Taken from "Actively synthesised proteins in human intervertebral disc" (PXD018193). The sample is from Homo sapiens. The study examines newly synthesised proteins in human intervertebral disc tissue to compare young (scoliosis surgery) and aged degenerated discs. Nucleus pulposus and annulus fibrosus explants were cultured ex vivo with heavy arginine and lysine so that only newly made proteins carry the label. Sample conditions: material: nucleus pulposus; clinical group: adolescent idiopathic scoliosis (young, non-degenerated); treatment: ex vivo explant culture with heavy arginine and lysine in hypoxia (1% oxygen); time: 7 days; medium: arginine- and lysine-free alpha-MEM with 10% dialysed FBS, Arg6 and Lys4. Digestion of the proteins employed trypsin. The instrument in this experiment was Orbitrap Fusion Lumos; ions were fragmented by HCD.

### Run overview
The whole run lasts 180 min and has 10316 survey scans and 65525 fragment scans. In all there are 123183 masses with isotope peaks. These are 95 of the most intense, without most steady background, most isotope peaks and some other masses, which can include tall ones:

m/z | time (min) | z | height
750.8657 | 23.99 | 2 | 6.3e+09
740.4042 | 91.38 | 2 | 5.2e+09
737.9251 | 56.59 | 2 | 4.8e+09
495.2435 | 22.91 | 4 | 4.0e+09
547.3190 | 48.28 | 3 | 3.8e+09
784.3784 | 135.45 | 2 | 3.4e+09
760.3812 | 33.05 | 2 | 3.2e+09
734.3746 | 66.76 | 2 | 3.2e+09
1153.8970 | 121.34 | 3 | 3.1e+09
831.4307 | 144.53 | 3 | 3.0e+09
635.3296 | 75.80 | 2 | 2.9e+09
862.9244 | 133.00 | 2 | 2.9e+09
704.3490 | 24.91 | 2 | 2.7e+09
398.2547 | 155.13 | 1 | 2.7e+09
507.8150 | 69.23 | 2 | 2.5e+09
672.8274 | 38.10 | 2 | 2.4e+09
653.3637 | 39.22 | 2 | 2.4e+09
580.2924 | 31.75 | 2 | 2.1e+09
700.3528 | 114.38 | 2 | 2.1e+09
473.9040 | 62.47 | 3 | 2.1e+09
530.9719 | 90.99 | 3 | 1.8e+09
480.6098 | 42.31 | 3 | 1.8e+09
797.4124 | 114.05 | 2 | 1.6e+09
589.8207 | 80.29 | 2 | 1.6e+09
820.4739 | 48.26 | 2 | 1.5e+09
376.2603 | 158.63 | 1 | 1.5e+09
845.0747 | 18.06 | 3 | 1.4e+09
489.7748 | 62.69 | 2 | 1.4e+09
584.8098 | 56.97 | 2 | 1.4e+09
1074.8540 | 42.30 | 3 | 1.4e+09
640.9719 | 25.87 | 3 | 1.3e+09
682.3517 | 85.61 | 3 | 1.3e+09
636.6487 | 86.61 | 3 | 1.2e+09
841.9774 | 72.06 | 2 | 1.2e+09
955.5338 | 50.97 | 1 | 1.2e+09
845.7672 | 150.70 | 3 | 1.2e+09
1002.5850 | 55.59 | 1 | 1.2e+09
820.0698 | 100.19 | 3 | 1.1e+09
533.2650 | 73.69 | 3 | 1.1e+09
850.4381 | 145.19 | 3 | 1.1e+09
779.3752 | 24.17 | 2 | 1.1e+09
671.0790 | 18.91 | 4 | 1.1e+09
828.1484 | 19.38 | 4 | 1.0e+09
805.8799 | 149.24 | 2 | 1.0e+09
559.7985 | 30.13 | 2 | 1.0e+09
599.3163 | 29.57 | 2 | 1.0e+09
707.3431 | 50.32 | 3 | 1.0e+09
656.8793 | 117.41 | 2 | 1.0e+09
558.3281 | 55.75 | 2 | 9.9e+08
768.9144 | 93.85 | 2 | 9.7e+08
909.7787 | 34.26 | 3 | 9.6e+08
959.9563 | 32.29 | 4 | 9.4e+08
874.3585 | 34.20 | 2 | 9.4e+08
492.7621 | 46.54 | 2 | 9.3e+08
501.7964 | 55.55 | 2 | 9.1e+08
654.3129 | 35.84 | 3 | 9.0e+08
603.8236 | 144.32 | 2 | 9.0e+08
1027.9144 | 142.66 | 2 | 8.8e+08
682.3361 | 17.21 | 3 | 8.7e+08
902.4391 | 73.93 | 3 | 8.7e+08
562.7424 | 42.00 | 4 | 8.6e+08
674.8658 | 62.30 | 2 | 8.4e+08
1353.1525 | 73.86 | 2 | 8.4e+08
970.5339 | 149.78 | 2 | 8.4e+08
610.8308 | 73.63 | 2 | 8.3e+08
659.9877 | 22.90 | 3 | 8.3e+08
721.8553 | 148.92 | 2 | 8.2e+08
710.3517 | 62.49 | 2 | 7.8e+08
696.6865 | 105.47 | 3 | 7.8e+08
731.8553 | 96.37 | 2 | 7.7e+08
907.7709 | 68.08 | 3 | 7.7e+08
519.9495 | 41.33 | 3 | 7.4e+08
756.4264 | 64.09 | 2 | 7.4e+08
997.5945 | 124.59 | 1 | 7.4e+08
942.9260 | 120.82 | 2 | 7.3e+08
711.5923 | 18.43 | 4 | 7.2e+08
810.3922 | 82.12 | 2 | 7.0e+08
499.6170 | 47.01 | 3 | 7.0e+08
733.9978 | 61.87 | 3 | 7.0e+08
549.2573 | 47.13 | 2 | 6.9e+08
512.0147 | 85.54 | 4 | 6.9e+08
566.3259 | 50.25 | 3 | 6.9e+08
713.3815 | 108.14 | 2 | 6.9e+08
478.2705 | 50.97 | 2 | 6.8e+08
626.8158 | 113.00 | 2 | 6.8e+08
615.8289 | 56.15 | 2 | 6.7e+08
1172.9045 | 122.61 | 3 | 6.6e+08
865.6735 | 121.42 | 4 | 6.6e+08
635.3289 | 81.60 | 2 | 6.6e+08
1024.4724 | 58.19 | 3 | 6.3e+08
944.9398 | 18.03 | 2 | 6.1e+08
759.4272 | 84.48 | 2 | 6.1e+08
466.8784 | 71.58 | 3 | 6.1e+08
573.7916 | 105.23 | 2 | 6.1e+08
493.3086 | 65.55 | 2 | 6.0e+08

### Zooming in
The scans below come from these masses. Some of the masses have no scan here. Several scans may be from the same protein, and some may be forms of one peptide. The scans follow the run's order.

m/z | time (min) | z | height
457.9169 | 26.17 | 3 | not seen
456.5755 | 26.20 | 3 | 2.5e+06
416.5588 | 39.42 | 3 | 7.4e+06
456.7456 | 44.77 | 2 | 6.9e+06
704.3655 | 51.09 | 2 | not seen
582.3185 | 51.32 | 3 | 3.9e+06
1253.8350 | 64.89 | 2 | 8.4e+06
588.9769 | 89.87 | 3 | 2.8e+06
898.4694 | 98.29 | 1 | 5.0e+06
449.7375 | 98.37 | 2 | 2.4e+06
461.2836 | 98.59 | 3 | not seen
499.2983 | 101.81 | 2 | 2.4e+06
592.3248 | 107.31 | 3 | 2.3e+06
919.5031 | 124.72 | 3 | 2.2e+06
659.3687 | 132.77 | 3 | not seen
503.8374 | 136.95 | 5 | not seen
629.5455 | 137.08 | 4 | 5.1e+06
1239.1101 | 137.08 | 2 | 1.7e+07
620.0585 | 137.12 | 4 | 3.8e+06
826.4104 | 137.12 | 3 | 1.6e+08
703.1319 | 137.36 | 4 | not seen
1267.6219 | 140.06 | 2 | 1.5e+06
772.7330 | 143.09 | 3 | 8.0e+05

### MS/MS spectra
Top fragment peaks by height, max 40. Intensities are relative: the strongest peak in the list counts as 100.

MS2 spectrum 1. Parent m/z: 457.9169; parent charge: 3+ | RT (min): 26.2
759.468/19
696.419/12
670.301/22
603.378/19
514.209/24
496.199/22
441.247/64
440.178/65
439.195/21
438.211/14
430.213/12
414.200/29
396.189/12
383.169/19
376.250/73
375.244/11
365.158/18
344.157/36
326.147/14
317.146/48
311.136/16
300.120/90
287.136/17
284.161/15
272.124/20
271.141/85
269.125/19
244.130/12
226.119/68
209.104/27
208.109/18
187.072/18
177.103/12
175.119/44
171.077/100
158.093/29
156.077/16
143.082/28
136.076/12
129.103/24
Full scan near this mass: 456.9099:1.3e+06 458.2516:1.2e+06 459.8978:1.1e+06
Best candidate: AHSSMVGVNLPQK(+4), 0.99
Protein: Phosphoglycerate kinase 1 (PGK1, P00558)
Interpreted peaks:
  209.104 b2
  365.158 b4-H2O
  376.250 y3
  383.169 b4
  496.199 b5-H2O
  514.209 b5
  603.378 y5
  670.301 b7
  759.468 y7

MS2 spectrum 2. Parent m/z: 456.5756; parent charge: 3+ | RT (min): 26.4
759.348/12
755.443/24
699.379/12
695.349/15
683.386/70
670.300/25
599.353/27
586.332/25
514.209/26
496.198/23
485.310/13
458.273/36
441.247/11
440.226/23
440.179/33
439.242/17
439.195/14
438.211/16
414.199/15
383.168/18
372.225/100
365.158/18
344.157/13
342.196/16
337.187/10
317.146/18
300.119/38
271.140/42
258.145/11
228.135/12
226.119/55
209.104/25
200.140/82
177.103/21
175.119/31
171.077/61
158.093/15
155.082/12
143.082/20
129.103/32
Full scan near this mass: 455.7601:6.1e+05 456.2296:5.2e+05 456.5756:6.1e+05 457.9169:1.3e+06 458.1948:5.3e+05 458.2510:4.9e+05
Against scan 1, the neutral mass is about 4.02 Da lighter. Recurring here: scan 1's b2, b4, b5 and b7. Shifted by that mass: scan 1's y3 to 372.225, y5 to 599.353, y7 to 755.443.
Best candidate: AHSSMVGVNLPQK, 0.99
Protein: Phosphoglycerate kinase 1 (PGK1, P00558)
Interpreted peaks:
  129.103 y1-H2O
  209.104 b2
  258.145 y2-NH3
  271.140 internal GVN
  365.158 b4-H2O
  372.225 y3
  383.168 b4
  485.310 y4
  496.198 b5-H2O
  514.209 b5
  599.353 y5
  670.300 b7
  755.443 y7

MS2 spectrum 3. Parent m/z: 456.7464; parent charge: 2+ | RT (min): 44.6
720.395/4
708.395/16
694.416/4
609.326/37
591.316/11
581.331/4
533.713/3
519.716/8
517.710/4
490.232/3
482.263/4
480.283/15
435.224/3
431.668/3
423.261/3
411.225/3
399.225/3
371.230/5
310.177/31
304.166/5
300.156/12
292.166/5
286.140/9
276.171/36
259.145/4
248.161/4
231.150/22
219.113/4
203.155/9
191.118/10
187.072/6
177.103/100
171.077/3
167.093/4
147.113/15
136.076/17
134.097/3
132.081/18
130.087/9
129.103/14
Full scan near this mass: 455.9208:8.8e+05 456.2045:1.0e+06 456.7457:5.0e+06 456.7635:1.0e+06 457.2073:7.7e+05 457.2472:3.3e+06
Best candidate: (cam)-FVEGLYK, 0.85
Protein: Transthyretin (TTR, O46375, Bos taurus), a common contaminant
Interpreted peaks:
  129.103 y1-H2O
  130.087 y1-NH3
  136.076 immonium Y
  147.113 y1
  177.103 a1
  187.072 internal EG
  276.171 a2
  286.140 internal VEG
  292.166 y2-H2O
  300.156 internal EGL
  304.166 b2
  310.177 y2
  399.225 internal VEGL
  423.261 y3
  480.283 y4
  490.232 b4
  591.316 y5-H2O
  609.326 y5
  708.395 y6

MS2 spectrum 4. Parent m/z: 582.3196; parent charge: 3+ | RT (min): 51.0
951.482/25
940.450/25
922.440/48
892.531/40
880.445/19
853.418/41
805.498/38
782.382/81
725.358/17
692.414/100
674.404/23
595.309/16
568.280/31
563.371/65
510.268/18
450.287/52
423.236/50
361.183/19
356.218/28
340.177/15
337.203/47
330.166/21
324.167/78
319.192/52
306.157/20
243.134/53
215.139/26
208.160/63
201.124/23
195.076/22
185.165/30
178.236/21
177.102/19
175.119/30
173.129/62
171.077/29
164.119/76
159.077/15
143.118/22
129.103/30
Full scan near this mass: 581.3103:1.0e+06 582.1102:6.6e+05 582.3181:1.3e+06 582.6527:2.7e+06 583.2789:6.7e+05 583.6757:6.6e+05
Best candidate: VSHVSTGGGASLELLEGK(+4), 0.99
Protein: Phosphoglycerate kinase 1 (PGK1, P00558) (or a close relative)
Interpreted peaks:
  159.077 internal TG
  173.129 internal SL-CO
  201.124 internal SL
  208.160 y2
  215.139 internal LE-CO
  243.134 internal LE
  319.192 y3-H2O
  324.167 b3
  330.166 internal SLE
  337.203 y3
  356.218 internal LEL
  423.236 b4
  450.287 y4
  510.268 b5
  563.371 y5
  674.404 y6-H2O
  692.414 y6
  725.358 b8
  782.382 b9
  805.498 y7
  853.418 b10
  892.531 y8
  922.440 b11-H2O
  940.450 b11

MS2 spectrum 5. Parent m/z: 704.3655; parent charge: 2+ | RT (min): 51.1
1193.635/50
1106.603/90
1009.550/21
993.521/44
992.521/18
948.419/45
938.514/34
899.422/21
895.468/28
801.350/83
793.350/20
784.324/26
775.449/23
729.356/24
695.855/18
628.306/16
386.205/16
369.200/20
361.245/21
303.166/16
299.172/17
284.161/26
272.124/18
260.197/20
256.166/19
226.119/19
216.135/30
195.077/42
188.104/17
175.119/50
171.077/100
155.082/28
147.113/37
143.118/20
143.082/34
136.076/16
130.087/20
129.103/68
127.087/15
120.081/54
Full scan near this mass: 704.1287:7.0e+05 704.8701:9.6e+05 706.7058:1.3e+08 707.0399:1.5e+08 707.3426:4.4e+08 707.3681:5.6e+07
Best candidate: (carb)-RTAAENDFVTLK, 0.30
Protein: Keratin, type II cytoskeletal 2 epidermal (KRT2, P35908) (or a close relative), a common contaminant, if the peptide is right
Interpreted peaks:
  120.081 immonium F
  129.103 y1-H2O
  130.087 y1-NH3
  147.113 y1
  260.197 y2
  272.124 internal AAE
  361.245 y3
  695.855 precursor-NH3++
  784.324 b7-NH3
  801.350 b7
  948.419 b8

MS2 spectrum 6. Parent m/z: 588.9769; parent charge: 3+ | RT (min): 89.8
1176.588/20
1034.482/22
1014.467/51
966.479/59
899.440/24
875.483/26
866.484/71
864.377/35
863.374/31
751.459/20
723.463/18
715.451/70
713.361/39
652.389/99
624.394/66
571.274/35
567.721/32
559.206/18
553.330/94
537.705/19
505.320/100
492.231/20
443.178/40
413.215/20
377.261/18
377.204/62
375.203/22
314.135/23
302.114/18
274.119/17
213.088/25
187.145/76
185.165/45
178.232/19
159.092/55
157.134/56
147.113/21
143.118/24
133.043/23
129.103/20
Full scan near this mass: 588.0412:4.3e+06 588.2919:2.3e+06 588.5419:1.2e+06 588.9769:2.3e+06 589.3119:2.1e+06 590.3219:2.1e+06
Best candidate: R(+6)TIQFVDWC(cam)PTGFK(+4), 0.99
Protein: Tubulin alpha-1A chain (TUBA1A, Q71U36) (or a close relative)
Interpreted peaks:
  133.043 immonium C(cam)
  159.092 immonium W
  375.203 internal QFV
  377.261 b3
  505.320 b4
  553.330 y5
  624.394 a5
  652.389 b5
  713.361 y6
  723.463 a6
  751.459 b6
  866.484 b7
  899.440 y7
  1014.467 y8

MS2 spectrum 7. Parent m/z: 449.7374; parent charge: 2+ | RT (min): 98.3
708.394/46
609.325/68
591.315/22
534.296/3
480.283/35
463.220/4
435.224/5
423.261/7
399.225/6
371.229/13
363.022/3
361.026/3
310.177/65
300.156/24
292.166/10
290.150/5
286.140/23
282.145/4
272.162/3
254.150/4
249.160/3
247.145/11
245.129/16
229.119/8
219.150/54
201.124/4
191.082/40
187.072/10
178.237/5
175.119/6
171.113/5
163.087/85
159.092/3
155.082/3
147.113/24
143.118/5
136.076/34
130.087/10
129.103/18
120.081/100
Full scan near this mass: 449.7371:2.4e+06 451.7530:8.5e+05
Relative to scan 3, the neutral mass is about 14.02 Da lighter. Shared peaks include that scan's y1, y2, y3, y4, y5 and y6. Moved by the same mass: that scan's b2 to 290.150.
Best candidate: (carb)-FVEGLYK, 0.90
Protein: Transthyretin (TTR, O46375, Bos taurus), a common contaminant
Interpreted peaks:
  120.081 immonium F
  129.103 y1-H2O
  130.087 y1-NH3
  136.076 immonium Y
  143.118 internal GL-CO
  147.113 y1
  163.087 a1
  171.113 internal GL
  187.072 internal EG
  191.082 b1
  201.124 internal VE-CO
  229.119 internal VE
  282.145 internal EGL-H2O
  286.140 internal VEG
  290.150 b2
  292.166 y2-H2O
  300.156 internal EGL
  310.177 y2
  399.225 internal VEGL
  423.261 y3
  463.220 internal EGLY
  480.283 y4
  591.315 y5-H2O
  609.325 y5
  708.394 y6

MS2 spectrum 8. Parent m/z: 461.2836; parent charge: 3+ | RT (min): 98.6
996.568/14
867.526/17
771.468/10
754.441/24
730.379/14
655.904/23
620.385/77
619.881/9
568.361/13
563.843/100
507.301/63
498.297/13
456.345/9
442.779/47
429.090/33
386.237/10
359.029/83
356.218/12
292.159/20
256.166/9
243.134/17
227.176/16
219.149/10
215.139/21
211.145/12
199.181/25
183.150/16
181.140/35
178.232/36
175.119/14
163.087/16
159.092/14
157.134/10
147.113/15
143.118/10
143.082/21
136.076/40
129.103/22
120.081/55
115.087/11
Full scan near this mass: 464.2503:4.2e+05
Best candidate: AALLELWELR(+6)R(+6), 0.99
Protein: Spectrin alpha chain, non-erythrocytic 1 (SPTAN1, Q13813)
Interpreted peaks:
  115.087 a2
  143.082 b2
  159.092 immonium W
  181.140 y1
  199.181 internal LL-CO
  215.139 internal LE-CO
  227.176 internal LL
  243.134 internal LE
  256.166 b3
  356.218 internal LLE
  386.237 y5++
  442.779 y6++
  456.345 y3
  498.297 b5
  507.301 y7++
  563.843 y8++
  568.361 y4-NH3
  620.385 y9++
  655.904 y10++
  754.441 y5-NH3
  771.468 y5
  867.526 y6-NH3
  996.568 y7-NH3

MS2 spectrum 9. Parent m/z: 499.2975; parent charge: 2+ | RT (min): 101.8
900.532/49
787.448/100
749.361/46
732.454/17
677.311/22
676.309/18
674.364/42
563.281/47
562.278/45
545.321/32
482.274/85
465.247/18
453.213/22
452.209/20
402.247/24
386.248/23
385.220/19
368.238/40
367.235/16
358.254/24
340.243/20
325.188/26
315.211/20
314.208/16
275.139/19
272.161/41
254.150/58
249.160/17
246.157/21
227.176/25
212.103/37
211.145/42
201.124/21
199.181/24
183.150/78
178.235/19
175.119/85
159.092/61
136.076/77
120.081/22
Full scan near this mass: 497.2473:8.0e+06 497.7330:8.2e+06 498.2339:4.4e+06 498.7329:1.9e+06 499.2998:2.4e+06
Best candidate: PLLEWLAR, 0.99
Protein: Chondroadherin-like protein (CHADL, Q6NUI6)
Interpreted peaks:
  159.092 immonium W
  175.119 y1
  183.150 a2
  211.145 b2
  246.157 y2
  385.220 y6-H2O++
  545.321 y4
  674.364 y5
  787.448 y6
  900.532 y7

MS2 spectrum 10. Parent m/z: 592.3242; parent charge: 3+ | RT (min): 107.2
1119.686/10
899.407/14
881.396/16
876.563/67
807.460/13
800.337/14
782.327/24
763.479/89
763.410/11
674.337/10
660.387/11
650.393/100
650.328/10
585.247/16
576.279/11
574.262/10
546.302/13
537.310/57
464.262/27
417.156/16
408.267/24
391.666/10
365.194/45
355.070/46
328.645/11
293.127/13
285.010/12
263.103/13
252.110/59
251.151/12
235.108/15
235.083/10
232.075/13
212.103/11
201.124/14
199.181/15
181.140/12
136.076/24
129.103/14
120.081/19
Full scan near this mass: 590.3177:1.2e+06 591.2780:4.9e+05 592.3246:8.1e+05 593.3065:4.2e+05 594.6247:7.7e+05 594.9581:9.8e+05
Best candidate: AC(cam)ANPAAGSVILLENLR(+6), 0.99
Protein: Phosphoglycerate kinase 1 (PGK1, P00558)
Interpreted peaks:
  181.140 y1
  212.103 internal NP
  232.075 b2
  408.267 y3
  417.156 b4
  537.310 y4
  585.247 b6
  650.393 y5
  763.479 y6
  782.327 b9-H2O
  800.337 b9
  876.563 y7
  881.396 b10-H2O
  899.407 b10
  1119.686 y10

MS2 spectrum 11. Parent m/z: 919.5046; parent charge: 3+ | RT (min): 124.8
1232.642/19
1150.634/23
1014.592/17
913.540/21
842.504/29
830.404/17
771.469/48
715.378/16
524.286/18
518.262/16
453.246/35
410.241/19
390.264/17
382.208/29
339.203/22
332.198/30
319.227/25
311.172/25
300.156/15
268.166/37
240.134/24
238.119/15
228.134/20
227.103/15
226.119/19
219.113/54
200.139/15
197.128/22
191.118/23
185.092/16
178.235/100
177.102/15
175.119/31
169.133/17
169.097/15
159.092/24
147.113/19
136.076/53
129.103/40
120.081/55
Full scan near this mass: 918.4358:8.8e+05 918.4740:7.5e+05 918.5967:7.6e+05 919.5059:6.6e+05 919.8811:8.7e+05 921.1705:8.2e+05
Best candidate: AFLADPSAFVAAAPVAAATTAAPAAAAAPAK(+4), 0.90
Protein: Large ribosomal subunit protein uL10 (RPLP0, P05388)
Interpreted peaks:
  120.081 immonium F
  191.118 a2
  219.113 b2
  240.134 internal AAP
  268.166 internal APV
  300.156 internal LAD
  311.172 internal AAAP
  319.227 y3
  332.198 b3
  339.203 internal AAPV
  382.208 internal PAAAA
  390.264 y4
  410.241 internal PVAAA
  453.246 internal PAAAAA
  518.262 b5
  771.469 y9
  842.504 y10
  913.540 y11
  1014.592 y12
  1232.642 b13

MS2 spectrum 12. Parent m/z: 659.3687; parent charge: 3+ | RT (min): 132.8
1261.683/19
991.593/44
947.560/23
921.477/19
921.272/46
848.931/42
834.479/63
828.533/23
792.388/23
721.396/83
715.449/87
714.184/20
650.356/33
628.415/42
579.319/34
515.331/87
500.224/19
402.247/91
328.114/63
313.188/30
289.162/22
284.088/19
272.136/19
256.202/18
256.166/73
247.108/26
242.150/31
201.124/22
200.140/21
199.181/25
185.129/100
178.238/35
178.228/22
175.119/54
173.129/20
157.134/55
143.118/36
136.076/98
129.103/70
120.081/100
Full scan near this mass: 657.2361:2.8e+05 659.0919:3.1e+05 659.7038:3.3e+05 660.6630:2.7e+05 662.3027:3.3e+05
Best candidate: IAALQAFADQLIAAGHYAK(+4), 0.90
Protein: Spectrin alpha chain, non-erythrocytic 1 (SPTAN1, Q13813)
Interpreted peaks:
  120.081 immonium F
  136.076 immonium Y
  157.134 a2
  185.129 b2
  256.166 b3
  313.188 internal ALQ
  579.319 y5
  650.356 y6
  721.396 y7
  834.479 y8
  947.560 y9
  1261.683 y12

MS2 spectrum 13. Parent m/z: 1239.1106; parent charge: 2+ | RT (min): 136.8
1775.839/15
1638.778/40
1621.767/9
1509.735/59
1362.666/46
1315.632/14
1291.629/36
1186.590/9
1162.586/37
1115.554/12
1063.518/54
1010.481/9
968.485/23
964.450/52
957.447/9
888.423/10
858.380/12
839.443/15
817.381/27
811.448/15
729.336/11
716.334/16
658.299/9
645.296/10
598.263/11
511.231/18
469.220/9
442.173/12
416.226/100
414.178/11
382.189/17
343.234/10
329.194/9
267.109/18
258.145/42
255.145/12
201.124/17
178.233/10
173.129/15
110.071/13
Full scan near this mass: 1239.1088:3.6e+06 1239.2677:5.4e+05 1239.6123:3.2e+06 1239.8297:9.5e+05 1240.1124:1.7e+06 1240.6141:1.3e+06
Best candidate: SLGISPFHEFAEVVFTANDSGPR, 0.99
Protein: Transthyretin (TTR, O46375, Bos taurus), a common contaminant
Interpreted peaks:
  110.071 immonium H
  173.129 a2
  201.124 b2
  255.145 y2-NH3
  258.145 b3
  267.109 internal HE
  329.194 y3
  382.189 internal PFH
  414.178 internal FHE
  416.226 y4
  469.220 internal SPFH
  511.231 internal PFHE
  645.296 y6
  658.299 internal PFHEF
  716.334 y7
  729.336 internal PFHEFA
  811.448 a8
  817.381 y8
  839.443 b8
  888.423 y16++
  964.450 y9
  968.485 b9
  1010.481 y18++
  1063.518 y10
  1115.554 b10
  1162.586 y11
  1186.590 b11
  1291.629 y12
  1315.632 b12
  1362.666 y13
  1509.735 y14
  1638.778 y15
  1775.839 y16

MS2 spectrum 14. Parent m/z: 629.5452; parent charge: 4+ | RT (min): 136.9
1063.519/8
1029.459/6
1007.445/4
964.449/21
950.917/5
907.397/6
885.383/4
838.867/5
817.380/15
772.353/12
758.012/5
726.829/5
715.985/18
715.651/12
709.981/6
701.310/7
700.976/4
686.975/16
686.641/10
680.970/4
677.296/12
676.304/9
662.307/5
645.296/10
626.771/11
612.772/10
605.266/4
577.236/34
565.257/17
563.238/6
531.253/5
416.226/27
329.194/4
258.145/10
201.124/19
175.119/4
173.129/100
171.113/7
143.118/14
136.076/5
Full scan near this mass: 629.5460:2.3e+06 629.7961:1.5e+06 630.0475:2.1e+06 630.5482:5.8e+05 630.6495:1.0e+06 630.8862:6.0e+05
Compared with scan 13, the neutral mass is about 37.95 Da heavier. Shared peaks include scan 13's b2, b3, y3, y4, y6, y8, y9 and y10. Shifted by that mass, divided by the ion's charge: scan 13's y16++ to 907.397, y18++ to 1029.459.
Best candidate: SLGISPFHEFAEVVFTANDSGPR with a calcium ion in place of two protons (+37.947 Da) (unlocalised), 0.90
Protein: Transthyretin (TTR, O46375, Bos taurus), a common contaminant
Interpreted peaks:
  143.118 internal LG-CO
  171.113 internal LG
  173.129 a2
  175.119 y1
  201.124 b2
  258.145 b3
  329.194 y3
  416.226 y4
  531.253 y5
  605.266 y16+++
  645.296 y6
  677.296 b12++
  686.641 y18+++
  686.975 y18+++ isotope
  715.651 y19+++
  715.985 y19+++ isotope
  726.829 b13++
  772.353 y21+++
  817.380 y8
  838.867 y15++
  907.397 y16++
  964.449 y9
  1029.459 y18++
  1063.519 y10

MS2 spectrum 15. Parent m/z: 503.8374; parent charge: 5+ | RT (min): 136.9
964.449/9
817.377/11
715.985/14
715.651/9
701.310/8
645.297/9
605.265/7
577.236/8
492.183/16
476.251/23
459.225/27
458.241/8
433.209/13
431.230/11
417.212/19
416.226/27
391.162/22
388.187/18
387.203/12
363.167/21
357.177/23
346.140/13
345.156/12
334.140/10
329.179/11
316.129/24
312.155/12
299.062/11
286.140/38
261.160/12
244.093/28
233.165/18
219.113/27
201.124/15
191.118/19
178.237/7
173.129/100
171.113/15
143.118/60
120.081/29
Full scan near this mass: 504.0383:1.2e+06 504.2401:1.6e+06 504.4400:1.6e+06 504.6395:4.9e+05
Best candidate: SLGISPFHEFAEVVFTANDSGPR plus a calcium ion in place of two protons (+37.947 Da), site not determined, 0.40
Protein: Transthyretin (TTR, O46375, Bos taurus), a common contaminant, if the peptide is right
Interpreted peaks:
  120.081 immonium F
  173.129 a2
  201.124 b2
  416.226 y4
  605.265 y16+++
  645.297 y6
  715.651 y19+++
  715.985 y19+++ isotope
  817.377 y8
  964.449 y9

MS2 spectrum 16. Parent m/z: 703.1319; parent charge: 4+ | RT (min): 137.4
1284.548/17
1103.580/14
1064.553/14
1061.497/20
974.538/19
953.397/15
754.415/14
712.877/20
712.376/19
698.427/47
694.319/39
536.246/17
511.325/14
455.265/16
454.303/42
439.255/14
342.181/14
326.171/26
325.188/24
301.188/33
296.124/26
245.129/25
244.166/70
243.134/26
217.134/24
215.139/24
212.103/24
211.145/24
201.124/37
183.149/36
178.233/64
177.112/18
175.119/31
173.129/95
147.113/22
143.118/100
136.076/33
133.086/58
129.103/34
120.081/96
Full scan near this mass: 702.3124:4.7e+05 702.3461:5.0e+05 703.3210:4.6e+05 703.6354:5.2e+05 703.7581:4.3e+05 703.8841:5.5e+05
Best candidate: LPNLLQLH(cam)LEHNNLEEFPFPLPK, 0.15 or LPNLLQLHLEH(cam)NNLEEFPFPLPK, 0.15
Protein: Osteomodulin (OMD, Q99983), if the peptide is right
Interpreted peaks, taking the likeliest candidate:
  120.081 immonium F
  129.103 y1-H2O
  147.113 y1
  183.149 a2
  211.145 b2
  244.166 y2
  301.188 y5++
  325.188 b3
  342.181 internal NNL
  454.303 y4
  455.265 internal PFPL
  698.427 y6
  974.538 y8
  1103.580 y9

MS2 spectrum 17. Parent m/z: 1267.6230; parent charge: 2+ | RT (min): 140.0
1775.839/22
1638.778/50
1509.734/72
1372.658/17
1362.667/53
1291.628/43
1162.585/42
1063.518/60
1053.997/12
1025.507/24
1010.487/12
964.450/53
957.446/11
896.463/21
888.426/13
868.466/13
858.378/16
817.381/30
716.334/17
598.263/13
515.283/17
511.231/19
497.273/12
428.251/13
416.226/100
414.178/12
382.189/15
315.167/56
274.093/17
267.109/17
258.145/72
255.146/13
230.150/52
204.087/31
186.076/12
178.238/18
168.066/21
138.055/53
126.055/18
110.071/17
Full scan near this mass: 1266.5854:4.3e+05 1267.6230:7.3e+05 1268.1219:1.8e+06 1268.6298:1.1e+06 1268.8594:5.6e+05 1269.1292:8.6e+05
Against scan 13, the neutral mass is about 57.02 Da heavier. The peaks in common include that scan's y11, y12, y13, y14, y15, y16, y16++ and y18++. Moved by the same mass: scan 13's b2 to 258.145, b3 to 315.167, b8 to 896.463, b9 to 1025.507, b12 to 1372.658.
Best candidate: (cam)-SLGISPFHEFAEVVFTANDSGPR, 0.70
Protein: Transthyretin (TTR, O46375, Bos taurus), a common contaminant, if the peptide is right
Interpreted peaks:
  110.071 immonium H
  230.150 a2
  255.146 y2-NH3
  258.145 b2
  267.109 internal HE
  315.167 b3
  382.189 internal PFH
  414.178 internal FHE
  416.226 y4
  428.251 b4
  497.273 b5-H2O
  511.231 internal PFHE
  515.283 b5
  716.334 y7
  817.381 y8
  868.466 a8
  888.426 y16++
  896.463 b8
  964.450 y9
  1010.487 y18++
  1025.507 b9
  1053.997 y19++
  1063.518 y10
  1162.585 y11
  1291.628 y12
  1362.667 y13
  1372.658 b12
  1509.734 y14
  1638.778 y15
  1775.839 y16

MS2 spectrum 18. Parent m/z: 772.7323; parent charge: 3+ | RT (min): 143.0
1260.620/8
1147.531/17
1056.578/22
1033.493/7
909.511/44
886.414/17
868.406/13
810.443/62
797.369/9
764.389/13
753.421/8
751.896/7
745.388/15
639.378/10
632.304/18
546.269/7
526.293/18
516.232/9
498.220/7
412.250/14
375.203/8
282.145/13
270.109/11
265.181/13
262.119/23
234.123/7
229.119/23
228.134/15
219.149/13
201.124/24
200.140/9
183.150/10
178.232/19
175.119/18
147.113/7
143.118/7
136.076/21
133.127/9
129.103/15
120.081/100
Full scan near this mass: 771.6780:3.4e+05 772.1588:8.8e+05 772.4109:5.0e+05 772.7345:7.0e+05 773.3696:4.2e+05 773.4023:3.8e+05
Best candidate: VEGTEPTTAFNLFVGNLNFNK(+4), 0.99
Protein: Nucleolin (NCL, P19338)
Interpreted peaks:
  120.081 immonium F
  133.127 y1-H2O
  200.140 internal NL-CO
  201.124 a2
  228.134 internal NL
  229.119 b2
  234.123 internal FN-CO
  262.119 internal FN
  265.181 y2
  375.203 internal FNL
  412.250 y3
  498.220 b5-H2O
  516.232 b5
  526.293 y4
  632.304 internal PTTAFN
  639.378 y5
  753.421 y6
  797.369 b8-H2O
  810.443 y7
  868.406 b9-H2O
  886.414 b9
  909.511 y8
  1033.493 b10
  1056.578 y9
  1147.531 b11
  1260.620 b12

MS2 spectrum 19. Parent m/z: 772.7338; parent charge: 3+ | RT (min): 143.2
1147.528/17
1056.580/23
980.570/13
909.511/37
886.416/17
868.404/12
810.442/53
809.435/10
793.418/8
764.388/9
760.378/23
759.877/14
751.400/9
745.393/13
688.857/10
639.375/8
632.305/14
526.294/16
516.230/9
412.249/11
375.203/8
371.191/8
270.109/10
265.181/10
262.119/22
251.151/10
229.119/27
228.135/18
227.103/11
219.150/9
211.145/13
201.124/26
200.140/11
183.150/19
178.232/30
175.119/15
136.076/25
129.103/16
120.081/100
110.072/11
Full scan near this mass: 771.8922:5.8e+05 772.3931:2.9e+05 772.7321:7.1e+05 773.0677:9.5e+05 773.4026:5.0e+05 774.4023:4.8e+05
The same precursor as scan 18 and at about the same time. The peaks in common include scan 18's b11, y2, y3, y4, y5, y7, y8 and y9.
Best candidate: VEGTEPTTAFNLFVGNLNFNK(+4), 0.99
Protein: Nucleolin (NCL, P19338)
Interpreted peaks:
  120.081 immonium F
  200.140 internal NL-CO
  201.124 a2
  227.103 internal EP
  228.135 internal NL
  229.119 b2
  262.119 internal FN
  265.181 y2
  371.191 internal PTTA
  375.203 internal FNL
  412.249 y3
  516.230 b5
  526.294 y4
  632.305 internal PTTAFN
  639.375 y5
  793.418 y7-NH3
  810.442 y7
  868.404 b9-H2O
  886.416 b9
  909.511 y8
  1056.580 y9
  1147.528 b11

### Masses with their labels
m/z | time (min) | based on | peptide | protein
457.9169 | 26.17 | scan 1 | AHSSMVGVNLPQK(+4) | PGK1
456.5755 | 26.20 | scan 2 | AHSSMVGVNLPQK | PGK1
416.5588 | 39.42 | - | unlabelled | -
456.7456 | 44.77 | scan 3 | (cam)-FVEGLYK | TTR of Bos taurus, a contaminant
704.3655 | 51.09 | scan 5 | (carb)-RTAAENDFVTLK (only a guess) | KRT2 (or a close relative), a contaminant, if the peptide is right
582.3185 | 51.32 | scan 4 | VSHVSTGGGASLELLEGK(+4) | PGK1 (or a close relative)
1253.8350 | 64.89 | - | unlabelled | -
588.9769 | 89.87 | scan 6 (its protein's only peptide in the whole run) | R(+6)TIQFVDWC(cam)PTGFK(+4) | TUBA1A (or a close relative) (rests on one peptide)
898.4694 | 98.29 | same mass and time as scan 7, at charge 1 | (carb)-FVEGLYK | TTR of Bos taurus, a contaminant
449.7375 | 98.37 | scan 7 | (carb)-FVEGLYK | TTR of Bos taurus, a contaminant
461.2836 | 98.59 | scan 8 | AALLELWELR(+6)R(+6) | SPTAN1
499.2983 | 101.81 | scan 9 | PLLEWLAR | CHADL
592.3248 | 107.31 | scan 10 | AC(cam)ANPAAGSVILLENLR(+6) | PGK1
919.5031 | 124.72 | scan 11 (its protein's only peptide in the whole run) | AFLADPSAFVAAAPVAAATTAAPAAAAAPAK(+4) | RPLP0 (rests on one peptide)
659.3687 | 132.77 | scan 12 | IAALQAFADQLIAAGHYAK(+4) | SPTAN1
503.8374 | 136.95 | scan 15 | SLGISPFHEFAEVVFTANDSGPR plus a calcium ion in place of two protons (+37.947 Da), site not determined (only a guess) | TTR of Bos taurus, a contaminant, if the peptide is right
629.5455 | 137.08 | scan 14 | SLGISPFHEFAEVVFTANDSGPR, carrying a calcium ion in place of two protons (+37.947 Da) at an undetermined site | TTR of Bos taurus, a contaminant
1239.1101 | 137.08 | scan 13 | SLGISPFHEFAEVVFTANDSGPR | TTR of Bos taurus, a contaminant
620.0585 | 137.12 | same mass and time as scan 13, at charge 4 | SLGISPFHEFAEVVFTANDSGPR | TTR of Bos taurus, a contaminant
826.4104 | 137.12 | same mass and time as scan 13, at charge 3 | SLGISPFHEFAEVVFTANDSGPR | TTR of Bos taurus, a contaminant
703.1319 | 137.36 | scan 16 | LPNLLQLH(cam)LEHNNLEEFPFPLPK (only a guess) | OMD, if the peptide is right
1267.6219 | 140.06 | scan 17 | (cam)-SLGISPFHEFAEVVFTANDSGPR (uncertain) | TTR of Bos taurus, a contaminant, if the peptide is right
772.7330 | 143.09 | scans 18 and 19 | VEGTEPTTAFNLFVGNLNFNK(+4) | NCL

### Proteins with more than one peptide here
- Scans 1, 2, 4 and 10: 3 peptides of Phosphoglycerate kinase 1 (PGK1, P00558). These scans cover residues 107-123, 172-184 and 389-406 of its 417 residues. 1 of the peptides could also come from a close relative.
- Scans 3, 7, 13 and 14: 2 peptides of Transthyretin (TTR, O46375, Bos taurus), a common contaminant. These scans cover residues 84-90 and 101-123 of its 147 residues. Scans 15 and 17 may belong here too.
- Scans 8 and 12: 2 peptides of Spectrin alpha chain, non-erythrocytic 1 (SPTAN1, Q13813). These scans cover residues 450-460 and 1501-1519 of its 2472 residues.